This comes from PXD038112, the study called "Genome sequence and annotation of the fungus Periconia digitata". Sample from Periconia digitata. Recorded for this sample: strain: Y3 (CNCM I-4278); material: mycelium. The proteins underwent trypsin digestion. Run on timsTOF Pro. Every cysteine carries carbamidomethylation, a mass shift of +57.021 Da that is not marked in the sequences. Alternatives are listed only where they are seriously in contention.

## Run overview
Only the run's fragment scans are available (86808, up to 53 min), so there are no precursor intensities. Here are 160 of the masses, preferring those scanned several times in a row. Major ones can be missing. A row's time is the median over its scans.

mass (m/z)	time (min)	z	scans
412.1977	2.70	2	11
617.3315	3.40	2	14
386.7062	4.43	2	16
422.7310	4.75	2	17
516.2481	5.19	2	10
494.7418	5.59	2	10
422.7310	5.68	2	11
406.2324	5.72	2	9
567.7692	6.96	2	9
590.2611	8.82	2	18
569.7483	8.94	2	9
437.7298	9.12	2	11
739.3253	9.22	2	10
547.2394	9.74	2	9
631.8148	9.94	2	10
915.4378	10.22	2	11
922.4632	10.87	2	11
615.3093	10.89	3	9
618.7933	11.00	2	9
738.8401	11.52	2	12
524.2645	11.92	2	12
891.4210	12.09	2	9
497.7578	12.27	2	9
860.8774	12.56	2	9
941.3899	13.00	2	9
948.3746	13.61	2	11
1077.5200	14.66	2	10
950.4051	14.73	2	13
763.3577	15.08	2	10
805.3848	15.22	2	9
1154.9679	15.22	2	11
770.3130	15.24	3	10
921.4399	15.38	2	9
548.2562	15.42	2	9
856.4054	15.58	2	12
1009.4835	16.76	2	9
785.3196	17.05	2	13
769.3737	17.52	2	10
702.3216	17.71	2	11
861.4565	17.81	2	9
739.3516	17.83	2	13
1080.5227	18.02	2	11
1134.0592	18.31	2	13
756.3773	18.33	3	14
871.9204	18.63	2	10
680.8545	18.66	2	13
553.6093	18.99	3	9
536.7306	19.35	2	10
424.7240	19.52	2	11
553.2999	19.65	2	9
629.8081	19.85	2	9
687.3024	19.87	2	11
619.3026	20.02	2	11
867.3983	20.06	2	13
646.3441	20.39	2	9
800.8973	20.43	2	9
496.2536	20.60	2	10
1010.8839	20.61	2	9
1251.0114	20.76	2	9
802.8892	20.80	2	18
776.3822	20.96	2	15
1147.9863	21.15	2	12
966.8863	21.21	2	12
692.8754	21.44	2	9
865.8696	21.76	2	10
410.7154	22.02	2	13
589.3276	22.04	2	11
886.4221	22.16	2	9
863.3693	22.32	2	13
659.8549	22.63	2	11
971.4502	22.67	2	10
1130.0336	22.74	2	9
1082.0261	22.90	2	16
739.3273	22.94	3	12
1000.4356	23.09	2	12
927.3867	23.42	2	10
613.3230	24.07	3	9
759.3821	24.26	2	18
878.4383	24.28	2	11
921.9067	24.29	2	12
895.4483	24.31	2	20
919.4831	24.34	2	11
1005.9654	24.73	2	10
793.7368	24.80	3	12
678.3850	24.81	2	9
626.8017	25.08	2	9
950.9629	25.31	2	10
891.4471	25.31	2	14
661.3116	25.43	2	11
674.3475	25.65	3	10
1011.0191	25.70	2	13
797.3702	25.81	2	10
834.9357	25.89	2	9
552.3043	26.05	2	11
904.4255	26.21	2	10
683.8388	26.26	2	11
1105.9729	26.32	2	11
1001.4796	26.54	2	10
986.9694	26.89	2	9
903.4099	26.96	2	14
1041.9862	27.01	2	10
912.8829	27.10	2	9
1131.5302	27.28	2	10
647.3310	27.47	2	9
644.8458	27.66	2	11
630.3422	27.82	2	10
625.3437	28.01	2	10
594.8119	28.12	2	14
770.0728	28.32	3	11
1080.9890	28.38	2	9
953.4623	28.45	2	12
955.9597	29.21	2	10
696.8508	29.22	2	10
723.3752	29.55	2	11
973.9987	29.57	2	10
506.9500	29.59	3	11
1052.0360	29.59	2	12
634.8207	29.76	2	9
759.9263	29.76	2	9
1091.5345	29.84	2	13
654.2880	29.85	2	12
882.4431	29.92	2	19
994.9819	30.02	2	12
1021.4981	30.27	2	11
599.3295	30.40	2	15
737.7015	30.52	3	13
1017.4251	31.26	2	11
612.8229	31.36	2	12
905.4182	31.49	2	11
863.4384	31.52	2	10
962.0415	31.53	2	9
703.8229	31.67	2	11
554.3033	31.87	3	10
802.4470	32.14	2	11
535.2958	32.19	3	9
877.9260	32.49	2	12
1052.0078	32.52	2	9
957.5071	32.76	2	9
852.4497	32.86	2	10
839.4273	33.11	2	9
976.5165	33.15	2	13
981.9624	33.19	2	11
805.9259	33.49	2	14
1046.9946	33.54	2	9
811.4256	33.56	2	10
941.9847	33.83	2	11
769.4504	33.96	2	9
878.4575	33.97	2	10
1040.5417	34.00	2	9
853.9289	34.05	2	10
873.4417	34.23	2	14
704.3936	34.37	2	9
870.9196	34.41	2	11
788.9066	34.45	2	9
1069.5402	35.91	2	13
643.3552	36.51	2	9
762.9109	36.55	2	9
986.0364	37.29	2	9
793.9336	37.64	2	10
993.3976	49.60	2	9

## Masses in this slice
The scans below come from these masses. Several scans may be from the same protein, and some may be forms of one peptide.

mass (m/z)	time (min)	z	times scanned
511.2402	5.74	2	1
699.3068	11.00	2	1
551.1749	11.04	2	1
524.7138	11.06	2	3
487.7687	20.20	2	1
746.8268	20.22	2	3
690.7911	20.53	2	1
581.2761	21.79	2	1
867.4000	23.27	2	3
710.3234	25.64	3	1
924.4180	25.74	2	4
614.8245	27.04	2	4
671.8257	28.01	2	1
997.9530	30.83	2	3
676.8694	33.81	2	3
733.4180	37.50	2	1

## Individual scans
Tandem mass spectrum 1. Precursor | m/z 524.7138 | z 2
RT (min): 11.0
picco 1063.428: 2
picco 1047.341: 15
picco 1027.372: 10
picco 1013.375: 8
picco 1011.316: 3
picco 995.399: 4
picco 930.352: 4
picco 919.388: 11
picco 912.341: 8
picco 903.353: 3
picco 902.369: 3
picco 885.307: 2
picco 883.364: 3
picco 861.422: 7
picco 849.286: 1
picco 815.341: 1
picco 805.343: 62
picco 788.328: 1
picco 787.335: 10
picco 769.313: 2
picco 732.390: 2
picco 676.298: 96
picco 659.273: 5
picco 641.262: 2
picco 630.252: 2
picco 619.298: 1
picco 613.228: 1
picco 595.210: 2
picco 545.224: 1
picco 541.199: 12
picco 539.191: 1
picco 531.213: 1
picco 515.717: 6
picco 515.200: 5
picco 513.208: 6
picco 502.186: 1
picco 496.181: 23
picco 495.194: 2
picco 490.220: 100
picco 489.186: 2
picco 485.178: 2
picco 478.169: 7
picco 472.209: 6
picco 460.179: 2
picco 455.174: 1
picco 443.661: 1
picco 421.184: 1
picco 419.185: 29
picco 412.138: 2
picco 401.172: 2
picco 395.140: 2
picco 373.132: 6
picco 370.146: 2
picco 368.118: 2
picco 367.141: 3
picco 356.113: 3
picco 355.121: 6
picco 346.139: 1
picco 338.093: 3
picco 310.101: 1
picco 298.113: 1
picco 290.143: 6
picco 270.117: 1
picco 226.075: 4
Peaks accounted for: y2 = 290.14; b3-H2O = 355.12; b3 = 373.13; y3-H2O = 401.17; y3 = 419.19; y4-H2O = 472.21; y4 = 490.22; int WAED = 502.19; prec-H2O^2 = 515.72; b4-H2O = 541.20; b5-NH3 = 613.23; b5 = 630.25; y5-NH3 = 659.27; y5 = 676.30; y6-H2O = 787.34; y6 = 805.34; y7 = 919.39
Peptide: ENEWAEDR, almost certain, 99%

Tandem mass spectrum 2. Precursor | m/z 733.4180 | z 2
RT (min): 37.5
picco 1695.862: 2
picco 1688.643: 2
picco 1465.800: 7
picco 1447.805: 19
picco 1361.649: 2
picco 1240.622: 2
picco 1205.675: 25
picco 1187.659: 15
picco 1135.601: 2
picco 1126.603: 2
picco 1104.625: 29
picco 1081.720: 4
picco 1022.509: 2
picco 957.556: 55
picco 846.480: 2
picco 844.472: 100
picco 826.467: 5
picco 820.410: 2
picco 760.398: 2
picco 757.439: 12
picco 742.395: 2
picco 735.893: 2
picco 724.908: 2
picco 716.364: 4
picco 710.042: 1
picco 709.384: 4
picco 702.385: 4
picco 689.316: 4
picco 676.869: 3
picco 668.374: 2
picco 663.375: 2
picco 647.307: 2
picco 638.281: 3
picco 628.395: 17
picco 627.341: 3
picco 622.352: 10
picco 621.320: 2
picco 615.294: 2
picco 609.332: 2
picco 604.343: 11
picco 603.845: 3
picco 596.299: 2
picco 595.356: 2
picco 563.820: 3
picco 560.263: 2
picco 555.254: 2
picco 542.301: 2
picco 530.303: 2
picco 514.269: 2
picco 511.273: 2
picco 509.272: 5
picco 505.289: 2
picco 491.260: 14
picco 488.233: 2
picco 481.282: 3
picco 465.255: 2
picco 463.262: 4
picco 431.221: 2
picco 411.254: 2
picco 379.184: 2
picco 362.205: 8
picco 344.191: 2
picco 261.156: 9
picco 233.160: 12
Peaks accounted for: a2 = 233.16; b2 = 261.16; b3-H2O = 344.19; b3 = 362.21; int SPII = 411.25; b4-H2O = 491.26; b4 = 509.27; b5-H2O = 604.34; b5 = 622.35; y6 = 628.40; y12^2 = 676.87; b6 = 709.38; prec-NH3^2 = 724.91; y7 = 757.44; b7-H2O = 820.41; y8-H2O = 826.47; y8 = 844.47; y9 = 957.56; b9 = 1022.51; y10 = 1104.63; b10 = 1135.60; y11-H2O = 1187.66; y11 = 1205.68
Peptide: LFTFISESPIIAK, almost certain, 99%

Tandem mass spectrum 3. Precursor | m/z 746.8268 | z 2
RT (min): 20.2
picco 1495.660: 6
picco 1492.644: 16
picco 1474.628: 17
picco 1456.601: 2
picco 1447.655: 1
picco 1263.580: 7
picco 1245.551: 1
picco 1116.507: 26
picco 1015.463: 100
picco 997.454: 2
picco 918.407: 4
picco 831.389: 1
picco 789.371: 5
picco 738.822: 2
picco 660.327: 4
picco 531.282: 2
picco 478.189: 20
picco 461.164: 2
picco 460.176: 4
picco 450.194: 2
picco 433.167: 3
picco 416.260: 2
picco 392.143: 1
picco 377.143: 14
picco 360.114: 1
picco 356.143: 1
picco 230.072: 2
Peaks accounted for: b2 = 230.07; int PEE = 356.14; b3-NH3 = 360.11; b3 = 377.14; y3 = 416.26; a4 = 450.19; b4-H2O = 460.18; b4-NH3 = 461.16; b4 = 478.19; y4 = 531.28; y5 = 660.33; y6 = 789.37; y7 = 918.41; y8-H2O = 997.45; y8 = 1015.46; y9 = 1116.51; y10-H2O = 1245.55; y10 = 1263.58; prec = 1492.64
Peptide: NDFTPEEEDQIR, almost certain, 99%

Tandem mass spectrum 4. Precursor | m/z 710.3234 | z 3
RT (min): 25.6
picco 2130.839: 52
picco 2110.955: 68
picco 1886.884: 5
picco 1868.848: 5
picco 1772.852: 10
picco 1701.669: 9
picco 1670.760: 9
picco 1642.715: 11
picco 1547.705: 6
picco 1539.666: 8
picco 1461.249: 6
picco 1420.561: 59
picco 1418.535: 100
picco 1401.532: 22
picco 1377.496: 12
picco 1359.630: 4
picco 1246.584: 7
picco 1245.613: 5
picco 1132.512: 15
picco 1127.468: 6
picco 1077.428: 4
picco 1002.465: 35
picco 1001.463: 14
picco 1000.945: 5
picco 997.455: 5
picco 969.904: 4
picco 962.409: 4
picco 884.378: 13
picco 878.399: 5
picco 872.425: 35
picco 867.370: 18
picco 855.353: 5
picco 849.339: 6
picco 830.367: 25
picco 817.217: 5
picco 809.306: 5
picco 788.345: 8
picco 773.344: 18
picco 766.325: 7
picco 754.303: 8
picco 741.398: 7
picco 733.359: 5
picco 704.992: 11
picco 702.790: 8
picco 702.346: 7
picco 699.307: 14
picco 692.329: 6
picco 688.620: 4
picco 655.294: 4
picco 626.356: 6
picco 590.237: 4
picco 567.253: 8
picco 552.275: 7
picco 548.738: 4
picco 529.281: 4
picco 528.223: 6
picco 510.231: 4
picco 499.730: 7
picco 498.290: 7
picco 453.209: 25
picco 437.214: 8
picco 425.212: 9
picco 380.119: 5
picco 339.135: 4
Peaks accounted for: b3-H2O = 339.14; b4-NH3 = 453.21; y4 = 498.29; b5-NH3 = 567.25; y5 = 626.36; y6 = 741.40; y13^2 = 773.34; y14^2 = 830.37; b8-NH3 = 867.37; y7 = 872.43; y15-NH3^2 = 878.40; b8 = 884.38; b9 = 997.46; y17^2 = 1000.95; y8 = 1001.46; y9 = 1132.51; y10 = 1245.61; y11 = 1359.63; y14-NH3 = 1642.72; y15 = 1772.85; y16-H2O = 1868.85; y16 = 1886.88
Peptide: QNNINGENLMEMDQTHLK, almost certain, 99%

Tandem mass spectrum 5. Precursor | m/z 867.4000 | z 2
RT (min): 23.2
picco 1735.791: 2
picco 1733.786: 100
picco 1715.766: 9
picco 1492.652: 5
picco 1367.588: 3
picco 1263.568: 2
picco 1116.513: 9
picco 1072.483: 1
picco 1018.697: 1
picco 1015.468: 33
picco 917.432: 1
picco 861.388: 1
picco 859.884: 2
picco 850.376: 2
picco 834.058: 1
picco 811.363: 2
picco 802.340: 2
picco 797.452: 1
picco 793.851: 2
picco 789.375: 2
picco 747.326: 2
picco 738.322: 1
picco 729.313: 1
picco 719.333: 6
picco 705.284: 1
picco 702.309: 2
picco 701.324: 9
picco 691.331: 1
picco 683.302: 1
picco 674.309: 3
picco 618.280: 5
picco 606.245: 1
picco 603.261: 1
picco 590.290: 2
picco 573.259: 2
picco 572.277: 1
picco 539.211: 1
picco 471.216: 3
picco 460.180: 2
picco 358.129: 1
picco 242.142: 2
Relative to scan 3, this peptide measures about 241.15 Da heavier. Shared peaks include that scan's y6, y8, y9 and y10. Moved by the same mass: that scan's b2 to 471.22 (b4 here), b3 to 618.28 (b5 here), b4 to 719.33 (b6 here).
Peaks accounted for: b4 = 471.22; a5 = 590.29; b5 = 618.28; b6-H2O = 701.32; b6-NH3 = 702.31; b6 = 719.33; y12-NH3^2 = 738.32; y6 = 789.38; y13-NH3^2 = 802.34; y8 = 1015.47; y9 = 1116.51; y10 = 1263.57; y12 = 1492.65; prec = 1733.79
Peptide: IQNDFTPEEEDQIR, highly likely, 90%

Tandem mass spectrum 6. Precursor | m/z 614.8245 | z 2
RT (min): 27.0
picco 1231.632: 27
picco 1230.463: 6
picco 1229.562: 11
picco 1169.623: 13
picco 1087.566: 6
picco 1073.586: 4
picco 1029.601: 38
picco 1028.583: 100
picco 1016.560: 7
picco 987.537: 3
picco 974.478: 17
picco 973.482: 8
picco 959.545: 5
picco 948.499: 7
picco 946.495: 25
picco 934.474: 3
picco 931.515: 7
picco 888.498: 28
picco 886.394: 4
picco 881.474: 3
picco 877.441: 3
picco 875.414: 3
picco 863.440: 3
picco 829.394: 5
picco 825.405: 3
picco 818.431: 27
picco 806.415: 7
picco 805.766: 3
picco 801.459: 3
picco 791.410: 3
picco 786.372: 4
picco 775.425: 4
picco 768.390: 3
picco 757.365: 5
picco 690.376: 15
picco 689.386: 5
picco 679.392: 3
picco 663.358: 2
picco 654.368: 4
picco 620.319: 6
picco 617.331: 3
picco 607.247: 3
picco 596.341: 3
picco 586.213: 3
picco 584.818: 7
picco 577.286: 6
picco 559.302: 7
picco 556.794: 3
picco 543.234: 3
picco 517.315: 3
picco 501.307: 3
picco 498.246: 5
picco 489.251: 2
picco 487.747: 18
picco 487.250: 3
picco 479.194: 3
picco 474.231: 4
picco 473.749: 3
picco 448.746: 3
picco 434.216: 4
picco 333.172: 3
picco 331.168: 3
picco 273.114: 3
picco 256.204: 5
Peaks accounted for: -
Peptide: no reliable match

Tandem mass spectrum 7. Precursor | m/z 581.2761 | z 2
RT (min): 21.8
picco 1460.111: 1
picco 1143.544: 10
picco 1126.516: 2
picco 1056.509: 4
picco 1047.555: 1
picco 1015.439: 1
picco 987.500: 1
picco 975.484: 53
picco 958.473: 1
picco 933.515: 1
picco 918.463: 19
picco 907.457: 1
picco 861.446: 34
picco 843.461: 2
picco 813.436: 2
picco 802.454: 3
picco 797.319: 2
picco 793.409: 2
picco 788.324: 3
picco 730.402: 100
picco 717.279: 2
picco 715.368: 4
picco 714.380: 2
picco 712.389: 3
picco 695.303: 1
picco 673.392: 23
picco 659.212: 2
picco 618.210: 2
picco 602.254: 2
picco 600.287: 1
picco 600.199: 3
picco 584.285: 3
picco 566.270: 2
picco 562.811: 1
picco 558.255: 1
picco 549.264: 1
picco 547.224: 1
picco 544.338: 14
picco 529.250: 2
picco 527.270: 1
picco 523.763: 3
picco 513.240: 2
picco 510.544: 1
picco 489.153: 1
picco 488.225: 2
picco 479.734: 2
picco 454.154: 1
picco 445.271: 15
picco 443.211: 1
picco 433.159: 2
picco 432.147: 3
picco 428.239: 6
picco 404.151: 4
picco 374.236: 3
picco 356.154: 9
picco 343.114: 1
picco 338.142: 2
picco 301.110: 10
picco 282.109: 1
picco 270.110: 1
Peaks accounted for: b4 = 301.11; y3 = 374.24; y4-NH3 = 428.24; b5 = 432.15; y4 = 445.27; y10-NH3^2 = 479.73; y11^2 = 523.76; y5 = 544.34; b7-H2O = 600.20; b7 = 618.21; y6 = 673.39; y7-H2O = 712.39; b8 = 717.28; y7 = 730.40; b9 = 788.32; y8 = 861.45; y9 = 918.46; y10 = 975.48; b11 = 1015.44
Peptide: DAGGMGEVANLK, almost certain, 99%

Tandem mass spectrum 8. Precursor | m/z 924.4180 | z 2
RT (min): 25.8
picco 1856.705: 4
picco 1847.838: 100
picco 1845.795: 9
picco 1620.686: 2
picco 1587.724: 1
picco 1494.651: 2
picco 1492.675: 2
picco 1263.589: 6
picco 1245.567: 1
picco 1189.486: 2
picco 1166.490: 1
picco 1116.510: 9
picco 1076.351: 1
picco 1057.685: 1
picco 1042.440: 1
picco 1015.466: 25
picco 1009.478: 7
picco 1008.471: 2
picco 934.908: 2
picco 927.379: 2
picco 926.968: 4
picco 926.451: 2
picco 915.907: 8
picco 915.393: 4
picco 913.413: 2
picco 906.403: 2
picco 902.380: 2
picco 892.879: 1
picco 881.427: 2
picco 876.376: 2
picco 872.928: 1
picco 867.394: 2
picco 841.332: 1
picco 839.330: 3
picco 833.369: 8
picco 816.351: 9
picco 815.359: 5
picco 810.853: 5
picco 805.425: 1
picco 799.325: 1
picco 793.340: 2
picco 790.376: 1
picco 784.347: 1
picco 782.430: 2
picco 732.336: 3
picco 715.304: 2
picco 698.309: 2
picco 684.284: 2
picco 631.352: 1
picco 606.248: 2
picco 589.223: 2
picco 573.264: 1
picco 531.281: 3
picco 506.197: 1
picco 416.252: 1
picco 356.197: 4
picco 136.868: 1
Relative to scan 5, the neutral mass is about 114.04 Da heavier. Recurring here: that scan's y8, y9, y10 and y12. Moved by the same mass: that scan's b6 to 833.37 (b7 here).
Peaks accounted for: b3 = 356.20; y3 = 416.25; y4 = 531.28; b6-NH3 = 715.30; b6 = 732.34; y13^2 = 810.85; b7-H2O = 815.36; b7-NH3 = 816.35; b7 = 833.37; y14^2 = 867.39; b8-NH3 = 913.41; prec-NH3^2 = 915.91; y8 = 1015.47; b9-NH3 = 1042.44; y9 = 1116.51; y10-H2O = 1245.57; y10 = 1263.59; y12 = 1492.68; y13 = 1620.69; prec = 1847.84
Peptide: NIQNDFTPEEEDQIR, almost certain, 99%

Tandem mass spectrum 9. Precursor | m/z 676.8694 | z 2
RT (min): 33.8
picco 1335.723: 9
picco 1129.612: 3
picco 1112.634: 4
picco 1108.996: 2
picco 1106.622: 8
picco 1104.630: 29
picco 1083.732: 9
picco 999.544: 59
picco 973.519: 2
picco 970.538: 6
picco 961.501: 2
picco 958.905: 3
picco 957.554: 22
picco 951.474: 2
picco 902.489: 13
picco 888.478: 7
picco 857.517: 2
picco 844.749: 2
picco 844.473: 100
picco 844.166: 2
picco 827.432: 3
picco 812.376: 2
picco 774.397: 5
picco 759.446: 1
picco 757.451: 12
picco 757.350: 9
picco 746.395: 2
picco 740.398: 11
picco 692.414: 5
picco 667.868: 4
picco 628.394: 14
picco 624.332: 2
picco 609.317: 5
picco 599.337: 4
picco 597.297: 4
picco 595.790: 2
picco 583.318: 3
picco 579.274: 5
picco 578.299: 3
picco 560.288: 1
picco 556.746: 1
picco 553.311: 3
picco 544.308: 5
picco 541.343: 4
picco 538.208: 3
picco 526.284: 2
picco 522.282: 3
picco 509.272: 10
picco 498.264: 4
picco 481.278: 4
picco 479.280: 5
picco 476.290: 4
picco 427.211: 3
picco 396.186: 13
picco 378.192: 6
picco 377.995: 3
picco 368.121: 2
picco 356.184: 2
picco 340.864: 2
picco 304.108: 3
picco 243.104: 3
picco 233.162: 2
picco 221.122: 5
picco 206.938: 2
Against scan 2, the neutral mass is about 113.10 Da lighter. The peaks in common include that scan's y6, y7, y8, y9 and y10.
Peaks accounted for: b3 = 396.19; y9^2 = 479.28; a4 = 481.28; b4 = 509.27; y10-NH3^2 = 544.31; b5-H2O = 578.30; y6 = 628.39; prec-H2O^2 = 667.87; y7 = 757.45; b7 = 812.38; y8-NH3 = 827.43; y8 = 844.47; y9 = 957.55; y10 = 1104.63
Peptide: FTFISESPIIAK, almost certain, 99%

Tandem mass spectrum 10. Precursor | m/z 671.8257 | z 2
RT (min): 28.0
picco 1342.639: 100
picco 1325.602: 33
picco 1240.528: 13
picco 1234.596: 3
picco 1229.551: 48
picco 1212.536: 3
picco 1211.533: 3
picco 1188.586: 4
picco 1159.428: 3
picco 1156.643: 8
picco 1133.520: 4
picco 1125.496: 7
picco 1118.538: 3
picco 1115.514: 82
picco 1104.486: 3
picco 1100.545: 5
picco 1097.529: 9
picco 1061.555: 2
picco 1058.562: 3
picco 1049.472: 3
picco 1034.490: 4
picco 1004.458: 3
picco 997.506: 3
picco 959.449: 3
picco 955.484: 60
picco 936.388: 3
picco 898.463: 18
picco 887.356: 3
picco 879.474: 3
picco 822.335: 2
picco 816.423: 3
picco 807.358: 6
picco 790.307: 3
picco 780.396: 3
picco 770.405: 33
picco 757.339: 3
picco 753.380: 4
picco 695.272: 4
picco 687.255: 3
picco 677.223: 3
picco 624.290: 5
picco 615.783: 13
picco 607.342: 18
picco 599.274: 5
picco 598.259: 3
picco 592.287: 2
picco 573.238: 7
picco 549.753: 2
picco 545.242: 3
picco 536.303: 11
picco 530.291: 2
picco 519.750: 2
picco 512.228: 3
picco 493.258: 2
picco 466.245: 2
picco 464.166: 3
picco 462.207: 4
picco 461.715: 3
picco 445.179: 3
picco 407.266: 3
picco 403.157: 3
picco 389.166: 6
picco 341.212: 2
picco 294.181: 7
Peaks accounted for: y2 = 294.18; y3 = 407.27; b4 = 445.18; y4 = 536.30; y9-NH3^2 = 549.75; b5 = 573.24; y5 = 607.34; y6-NH3 = 753.38; y6 = 770.41; b7-NH3 = 790.31; b7 = 807.36; y7 = 898.46; b8 = 936.39; y8 = 955.48; b9 = 1049.47; y9-H2O = 1097.53; y9 = 1115.51; y10-H2O = 1211.53; y10-NH3 = 1212.54; y10 = 1229.55; prec = 1342.64
Peptide: INCGQYAELFK, almost certain, 99%

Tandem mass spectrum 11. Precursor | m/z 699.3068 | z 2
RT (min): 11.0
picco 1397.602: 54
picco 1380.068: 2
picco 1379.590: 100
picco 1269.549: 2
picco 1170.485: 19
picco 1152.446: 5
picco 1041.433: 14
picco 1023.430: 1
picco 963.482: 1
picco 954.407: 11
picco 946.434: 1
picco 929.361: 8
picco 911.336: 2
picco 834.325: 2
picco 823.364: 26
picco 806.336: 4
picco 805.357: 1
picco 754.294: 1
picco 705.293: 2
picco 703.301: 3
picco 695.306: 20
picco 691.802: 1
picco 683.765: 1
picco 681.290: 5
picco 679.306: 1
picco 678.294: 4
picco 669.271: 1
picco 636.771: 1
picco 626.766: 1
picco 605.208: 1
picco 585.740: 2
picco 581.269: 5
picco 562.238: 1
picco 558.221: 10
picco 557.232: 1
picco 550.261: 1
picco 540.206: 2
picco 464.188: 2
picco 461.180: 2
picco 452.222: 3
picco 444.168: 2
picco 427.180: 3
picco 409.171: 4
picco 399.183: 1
Peaks accounted for: b4-NH3 = 427.18; y3 = 452.22; int SMQN = 461.18; b5-H2O = 557.23; b5-NH3 = 558.22; y4 = 581.27; y9^2 = 585.74; y10-NH3^2 = 626.77; y5-NH3 = 678.29; y5 = 695.31; b6 = 703.30; y6-H2O = 805.36; y6-NH3 = 806.34; y6 = 823.36; b8-NH3 = 929.36; y7 = 954.41; y8-H2O = 1023.43; y8 = 1041.43; y9-H2O = 1152.45; y9 = 1170.49; y10 = 1269.55; prec = 1397.60
Peptide: QVESMQNEYNR, almost certain, 99%

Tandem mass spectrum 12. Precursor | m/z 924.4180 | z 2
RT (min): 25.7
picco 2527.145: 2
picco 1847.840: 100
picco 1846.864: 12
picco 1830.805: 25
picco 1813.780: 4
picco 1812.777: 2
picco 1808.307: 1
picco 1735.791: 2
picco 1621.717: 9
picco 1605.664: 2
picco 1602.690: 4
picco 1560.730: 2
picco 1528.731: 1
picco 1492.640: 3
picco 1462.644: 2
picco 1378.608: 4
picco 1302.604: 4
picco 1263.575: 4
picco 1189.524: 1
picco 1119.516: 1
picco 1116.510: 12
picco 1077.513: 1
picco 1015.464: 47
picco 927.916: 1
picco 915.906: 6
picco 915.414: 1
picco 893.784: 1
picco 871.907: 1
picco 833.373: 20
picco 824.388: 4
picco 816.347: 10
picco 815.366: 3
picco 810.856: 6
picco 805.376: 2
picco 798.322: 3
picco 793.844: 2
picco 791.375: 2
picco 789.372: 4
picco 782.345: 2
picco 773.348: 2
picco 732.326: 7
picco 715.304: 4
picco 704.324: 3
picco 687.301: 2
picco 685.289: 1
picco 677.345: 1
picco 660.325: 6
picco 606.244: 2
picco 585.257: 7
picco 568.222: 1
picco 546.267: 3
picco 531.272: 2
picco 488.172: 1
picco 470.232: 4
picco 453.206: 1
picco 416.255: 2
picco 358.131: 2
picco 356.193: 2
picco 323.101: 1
The same precursor as scan 8 and at about the same time. Recurring here: scan 8's b3, b6, b7, y3, y8, y9, y10 and y13^2.
Peaks accounted for: b3 = 356.19; int QND = 358.13; y3 = 416.26; b4-NH3 = 453.21; b4 = 470.23; b5 = 585.26; y5 = 660.33; b6-NH3 = 715.30; b6 = 732.33; y6 = 789.37; a7 = 805.38; y13^2 = 810.86; b7-H2O = 815.37; b7-NH3 = 816.35; b7 = 833.37; prec-H2O^2 = 915.41; prec-NH3^2 = 915.91; y8 = 1015.46; y9 = 1116.51; y10 = 1263.58; y11 = 1378.61; y12 = 1492.64; y13-H2O = 1602.69
Peptide: NIQNDFTPEEEDQIR, almost certain, 99%

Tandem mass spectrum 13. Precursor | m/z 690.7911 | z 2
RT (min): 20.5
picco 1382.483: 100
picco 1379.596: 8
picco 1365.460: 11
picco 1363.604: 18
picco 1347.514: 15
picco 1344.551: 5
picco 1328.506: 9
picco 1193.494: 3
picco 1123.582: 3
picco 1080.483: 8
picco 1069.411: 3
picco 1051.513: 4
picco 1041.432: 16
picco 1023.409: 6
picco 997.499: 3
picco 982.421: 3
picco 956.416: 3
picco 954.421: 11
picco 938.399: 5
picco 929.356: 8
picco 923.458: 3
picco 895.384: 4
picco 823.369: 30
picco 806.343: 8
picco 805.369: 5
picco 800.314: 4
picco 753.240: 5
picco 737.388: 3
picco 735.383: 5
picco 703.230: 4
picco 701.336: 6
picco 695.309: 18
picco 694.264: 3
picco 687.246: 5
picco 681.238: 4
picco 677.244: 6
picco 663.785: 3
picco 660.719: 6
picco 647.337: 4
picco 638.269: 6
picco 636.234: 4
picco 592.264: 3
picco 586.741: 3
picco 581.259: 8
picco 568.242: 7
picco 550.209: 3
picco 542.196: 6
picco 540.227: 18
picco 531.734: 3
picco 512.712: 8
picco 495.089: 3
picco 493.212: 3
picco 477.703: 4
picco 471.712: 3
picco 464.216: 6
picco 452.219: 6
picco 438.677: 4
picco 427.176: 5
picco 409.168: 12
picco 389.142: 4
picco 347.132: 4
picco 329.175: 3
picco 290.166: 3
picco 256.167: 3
Against scan 11, the neutral mass is about 17.03 Da lighter. Recurring here: scan 11's y3, y4, y5, y6 and y8.
Peaks accounted for: int SMQ = 347.13; b4-H2O = 409.17; b4 = 427.18; y3 = 452.22; y7^2 = 477.70; y8-NH3^2 = 512.71; y4 = 581.26; y5 = 695.31; b7 = 800.31; y6-NH3 = 806.34; y6 = 823.37; b8 = 929.36; y8-H2O = 1023.41; y8 = 1041.43
Peptide: (pyro)-QVESMQNEYNR, almost certain, 99%

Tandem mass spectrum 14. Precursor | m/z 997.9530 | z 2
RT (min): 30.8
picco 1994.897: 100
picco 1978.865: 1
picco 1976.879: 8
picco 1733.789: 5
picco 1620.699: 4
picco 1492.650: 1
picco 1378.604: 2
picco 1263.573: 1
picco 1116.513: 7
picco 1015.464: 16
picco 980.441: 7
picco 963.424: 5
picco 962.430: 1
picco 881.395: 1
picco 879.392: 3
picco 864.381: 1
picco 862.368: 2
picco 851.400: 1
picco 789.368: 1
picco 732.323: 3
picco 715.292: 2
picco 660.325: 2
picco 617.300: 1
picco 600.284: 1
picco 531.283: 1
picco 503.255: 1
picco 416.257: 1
Against scan 8, this peptide measures about 147.07 Da heavier. Recurring here: that scan's y3, y4, y8, y9, y10, y12 and y13. Shifted by that mass: scan 8's b3 to 503.26 (b4 here), b6 to 879.39 (b7 here), b7 to 980.44 (b8 here).
Peaks accounted for: y3 = 416.26; b4 = 503.26; y4 = 531.28; b5 = 617.30; y5 = 660.33; b6-NH3 = 715.29; b6 = 732.32; y6 = 789.37; a7 = 851.40; b7-NH3 = 862.37; b7 = 879.39; b8-H2O = 962.43; b8-NH3 = 963.42; b8 = 980.44; y8 = 1015.46; y9 = 1116.51; y10 = 1263.57; y11 = 1378.60; y12 = 1492.65; y13 = 1620.70; y14 = 1733.79; prec = 1994.90
Peptide: FNIQNDFTPEEEDQIR, almost certain, 99%

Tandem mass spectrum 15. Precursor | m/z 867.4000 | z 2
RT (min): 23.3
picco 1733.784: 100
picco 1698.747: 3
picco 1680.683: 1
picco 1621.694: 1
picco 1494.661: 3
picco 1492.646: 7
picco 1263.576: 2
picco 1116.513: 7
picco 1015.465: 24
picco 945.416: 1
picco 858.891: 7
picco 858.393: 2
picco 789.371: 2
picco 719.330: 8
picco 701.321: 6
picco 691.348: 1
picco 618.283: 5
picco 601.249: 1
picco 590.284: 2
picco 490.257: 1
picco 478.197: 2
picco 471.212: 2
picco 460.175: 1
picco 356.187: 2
Same precursor as scan 5 and at about the same time. Shared peaks include that scan's b4, b5, b6, y6, y8, y9, y10 and y12.
Peaks accounted for: b3 = 356.19; b4 = 471.21; b5-NH3 = 601.25; b5 = 618.28; b6-H2O = 701.32; b6 = 719.33; y6 = 789.37; prec-H2O^2 = 858.39; prec-NH3^2 = 858.89; b8 = 945.42; y8 = 1015.47; y9 = 1116.51; y10 = 1263.58; y12 = 1492.65; prec = 1733.78
Peptide: IQNDFTPEEEDQIR, highly likely, 90%

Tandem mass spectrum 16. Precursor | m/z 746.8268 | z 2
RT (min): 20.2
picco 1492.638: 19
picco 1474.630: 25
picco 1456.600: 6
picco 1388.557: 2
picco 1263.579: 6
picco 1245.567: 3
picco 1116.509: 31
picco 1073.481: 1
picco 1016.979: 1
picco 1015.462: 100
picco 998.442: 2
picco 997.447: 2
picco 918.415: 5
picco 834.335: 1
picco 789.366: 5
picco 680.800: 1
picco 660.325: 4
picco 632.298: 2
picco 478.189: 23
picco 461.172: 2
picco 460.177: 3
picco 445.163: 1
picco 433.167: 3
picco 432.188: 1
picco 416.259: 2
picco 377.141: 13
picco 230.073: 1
Same precursor as scan 3 and at about the same time. Shared peaks include that scan's b4, y3, y5, y6, y7, y8, y9 and y10.
Peaks accounted for: b2 = 230.07; b3 = 377.14; y3 = 416.26; b4-H2O = 460.18; b4 = 478.19; y10^2 = 632.30; y5 = 660.33; y11-H2O^2 = 680.80; y6 = 789.37; y7 = 918.42; y8-H2O = 997.45; y8-NH3 = 998.44; y8 = 1015.46; y9 = 1116.51; y10-H2O = 1245.57; y10 = 1263.58; prec = 1492.64
Peptide: NDFTPEEEDQIR, almost certain, 99%

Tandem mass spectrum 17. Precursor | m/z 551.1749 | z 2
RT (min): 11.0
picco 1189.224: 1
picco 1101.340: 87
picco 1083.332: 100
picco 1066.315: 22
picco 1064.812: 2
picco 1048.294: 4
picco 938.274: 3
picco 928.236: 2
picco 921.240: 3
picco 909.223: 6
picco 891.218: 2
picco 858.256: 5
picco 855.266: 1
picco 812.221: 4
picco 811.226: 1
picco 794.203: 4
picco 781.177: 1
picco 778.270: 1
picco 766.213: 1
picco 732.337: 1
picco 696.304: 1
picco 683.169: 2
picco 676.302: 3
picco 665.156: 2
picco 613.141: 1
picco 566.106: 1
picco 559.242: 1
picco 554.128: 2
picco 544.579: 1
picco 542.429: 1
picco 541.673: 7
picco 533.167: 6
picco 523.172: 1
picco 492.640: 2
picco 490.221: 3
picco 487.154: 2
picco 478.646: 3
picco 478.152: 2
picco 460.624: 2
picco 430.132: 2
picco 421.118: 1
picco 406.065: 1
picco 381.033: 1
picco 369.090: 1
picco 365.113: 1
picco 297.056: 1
Peaks accounted for: y6-NH3^2 = 421.12; y4 = 490.22; b5-H2O = 665.16; y5 = 676.30; b5 = 683.17; b6-H2O = 794.20; b6 = 812.22; y6 = 858.26; b7-H2O = 909.22; prec = 1101.34
Peptide: ENEWAEDR with an iron(III) ion in place of three protons (+52.911 Da) (unlocalised), about even, 40%

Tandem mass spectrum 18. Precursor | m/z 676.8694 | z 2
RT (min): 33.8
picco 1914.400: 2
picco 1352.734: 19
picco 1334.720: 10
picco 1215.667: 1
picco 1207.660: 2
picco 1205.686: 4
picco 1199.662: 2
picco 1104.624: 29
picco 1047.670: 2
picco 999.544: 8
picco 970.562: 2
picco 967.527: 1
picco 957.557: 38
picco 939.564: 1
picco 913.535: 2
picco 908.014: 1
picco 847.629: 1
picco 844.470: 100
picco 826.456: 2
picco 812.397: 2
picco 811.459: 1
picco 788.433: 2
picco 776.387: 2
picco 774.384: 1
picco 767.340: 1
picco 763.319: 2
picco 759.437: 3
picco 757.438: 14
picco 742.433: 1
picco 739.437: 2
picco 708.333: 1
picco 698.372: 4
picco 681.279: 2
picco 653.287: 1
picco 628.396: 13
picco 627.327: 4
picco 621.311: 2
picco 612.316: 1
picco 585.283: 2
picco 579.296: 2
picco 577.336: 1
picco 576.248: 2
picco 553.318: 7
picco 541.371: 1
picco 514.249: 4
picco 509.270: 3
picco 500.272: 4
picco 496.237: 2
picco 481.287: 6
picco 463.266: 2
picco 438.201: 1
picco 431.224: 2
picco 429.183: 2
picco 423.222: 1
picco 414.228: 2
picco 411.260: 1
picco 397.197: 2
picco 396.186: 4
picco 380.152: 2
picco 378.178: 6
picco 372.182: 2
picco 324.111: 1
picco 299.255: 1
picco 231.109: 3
The same precursor as scan 9 and at about the same time. Recurring here: scan 9's b3, b4, y6, y7, y8, y9 and y10.
Peaks accounted for: b2-H2O = 231.11; b3-H2O = 378.18; b3 = 396.19; int SPII = 411.26; y8-NH3^2 = 414.23; b4 = 509.27; y5 = 541.37; y6 = 628.40; y7-H2O = 739.44; y7 = 757.44; b7 = 812.40; y8-H2O = 826.46; y8 = 844.47; y9-H2O = 939.56; y9 = 957.56; y10 = 1104.62; y11 = 1205.69; prec = 1352.73
Peptide: FTFISESPIIAK, almost certain, 99%

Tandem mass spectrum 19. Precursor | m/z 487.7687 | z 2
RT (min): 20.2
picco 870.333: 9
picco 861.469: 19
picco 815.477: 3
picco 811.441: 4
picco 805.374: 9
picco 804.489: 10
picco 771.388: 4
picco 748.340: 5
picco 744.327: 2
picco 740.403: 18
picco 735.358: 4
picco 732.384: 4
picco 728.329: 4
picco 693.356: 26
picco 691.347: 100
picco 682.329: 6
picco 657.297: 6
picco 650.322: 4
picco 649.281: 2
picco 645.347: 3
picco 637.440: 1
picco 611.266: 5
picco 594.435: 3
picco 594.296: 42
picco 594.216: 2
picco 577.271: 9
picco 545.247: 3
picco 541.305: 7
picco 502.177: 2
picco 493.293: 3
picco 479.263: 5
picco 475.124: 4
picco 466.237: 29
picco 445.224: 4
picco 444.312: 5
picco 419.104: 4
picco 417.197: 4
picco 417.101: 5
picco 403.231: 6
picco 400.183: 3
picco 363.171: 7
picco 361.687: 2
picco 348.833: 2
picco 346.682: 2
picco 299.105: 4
Peaks accounted for: y4 = 466.24; prec-NH3^2 = 479.26; y5-NH3 = 577.27; y5 = 594.30; y6 = 691.35; y8 = 861.47
Peptide: LGLPQAGYR, highly likely, 95%

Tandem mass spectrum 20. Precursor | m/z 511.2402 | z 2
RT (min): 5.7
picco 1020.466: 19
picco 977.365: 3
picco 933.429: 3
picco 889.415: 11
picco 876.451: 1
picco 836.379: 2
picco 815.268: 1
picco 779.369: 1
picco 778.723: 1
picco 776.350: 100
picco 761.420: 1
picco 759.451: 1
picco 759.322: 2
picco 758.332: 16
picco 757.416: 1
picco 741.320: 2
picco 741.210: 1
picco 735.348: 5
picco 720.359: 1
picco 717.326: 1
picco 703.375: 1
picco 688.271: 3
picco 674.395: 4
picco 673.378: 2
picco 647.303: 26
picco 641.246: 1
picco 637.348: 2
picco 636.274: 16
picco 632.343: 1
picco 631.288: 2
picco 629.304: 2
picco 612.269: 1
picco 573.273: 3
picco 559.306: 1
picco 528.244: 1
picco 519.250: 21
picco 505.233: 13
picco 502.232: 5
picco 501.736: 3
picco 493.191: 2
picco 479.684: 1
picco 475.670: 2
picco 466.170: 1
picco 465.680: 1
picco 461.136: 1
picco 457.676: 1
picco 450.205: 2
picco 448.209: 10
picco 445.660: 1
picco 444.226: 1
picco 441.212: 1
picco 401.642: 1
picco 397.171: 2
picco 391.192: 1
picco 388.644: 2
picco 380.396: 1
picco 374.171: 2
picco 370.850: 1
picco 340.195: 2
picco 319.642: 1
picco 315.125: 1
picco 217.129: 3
Peaks accounted for: b3 = 374.17; y3 = 391.19; y4 = 448.21; prec-H2O^2 = 501.74; b4 = 502.23; y5 = 519.25; b5 = 573.27; b6-H2O = 612.27; y6-H2O = 629.30; y6 = 647.30; b7 = 717.33; y7-H2O = 758.33; y7-NH3 = 759.32; y7 = 776.35
Peptide: MIEQAGSER via the M+1 peak, highly likely, 90%

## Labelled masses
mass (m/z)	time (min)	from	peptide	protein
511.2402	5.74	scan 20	MIEQAGSER via the M+1 peak	Uncharacterized protein (A0A9W4U9F7)
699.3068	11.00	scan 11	QVESMQNEYNR	Endoplasmic reticulum transmembrane protein (A0A9W4XVQ4)
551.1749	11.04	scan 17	ENEWAEDR and an iron(III) ion in place of three protons (+52.911 Da), position not fixed by the fragments (only a guess)	E3 ubiquitin ligase complex SCF subunit (A0A9W4XQ39), if the peptide is right
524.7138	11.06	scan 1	ENEWAEDR	E3 ubiquitin ligase complex SCF subunit (A0A9W4XQ39)
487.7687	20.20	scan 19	LGLPQAGYR	mitogen-activated protein kinase kinase kinase (A0A9W4U4Y1)
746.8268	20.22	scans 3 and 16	NDFTPEEEDQIR	E3 ubiquitin ligase complex SCF subunit (A0A9W4XQ39)
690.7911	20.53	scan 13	(pyro)-QVESMQNEYNR	Endoplasmic reticulum transmembrane protein (A0A9W4XVQ4)
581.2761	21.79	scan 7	DAGGMGEVANLK	Endoplasmic reticulum transmembrane protein (A0A9W4XVQ4)
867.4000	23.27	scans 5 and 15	IQNDFTPEEEDQIR	E3 ubiquitin ligase complex SCF subunit (A0A9W4XQ39)
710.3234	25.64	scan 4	QNNINGENLMEMDQTHLK	mitogen-activated protein kinase kinase kinase (A0A9W4U4Y1)
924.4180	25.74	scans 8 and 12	NIQNDFTPEEEDQIR	E3 ubiquitin ligase complex SCF subunit (A0A9W4XQ39)
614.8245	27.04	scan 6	unlabelled	-
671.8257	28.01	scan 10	INCGQYAELFK	mitogen-activated protein kinase kinase kinase (A0A9W4U4Y1)
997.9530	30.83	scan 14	FNIQNDFTPEEEDQIR	E3 ubiquitin ligase complex SCF subunit (A0A9W4XQ39)
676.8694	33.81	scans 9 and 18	FTFISESPIIAK	Endoplasmic reticulum transmembrane protein (A0A9W4XVQ4)
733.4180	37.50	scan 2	LFTFISESPIIAK	Endoplasmic reticulum transmembrane protein (A0A9W4XVQ4)

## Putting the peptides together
- Scans 1, 3, 5, 8, 12, 14, 15 and 16: 5 peptides of E3 ubiquitin ligase complex SCF subunit (PDIGIT_LOCUS6329, A0A9W4XQ39). These scans cover residues 141-156 and 158-165 of its 165 residues. Scan 17 may belong here too.
- Scans 2, 7, 9, 11, 13 and 18: 4 peptides of Endoplasmic reticulum transmembrane protein (PDIGIT_LOCUS12859, A0A9W4XVQ4). These scans cover residues 39-51, 161-172 and 188-198 of its 214 residues.
- Scans 4, 10 and 19: 3 peptides of mitogen-activated protein kinase kinase kinase (PDIGIT_LOCUS1501, A0A9W4U4Y1). These scans cover residues 80-108 and 565-573 of its 953 residues.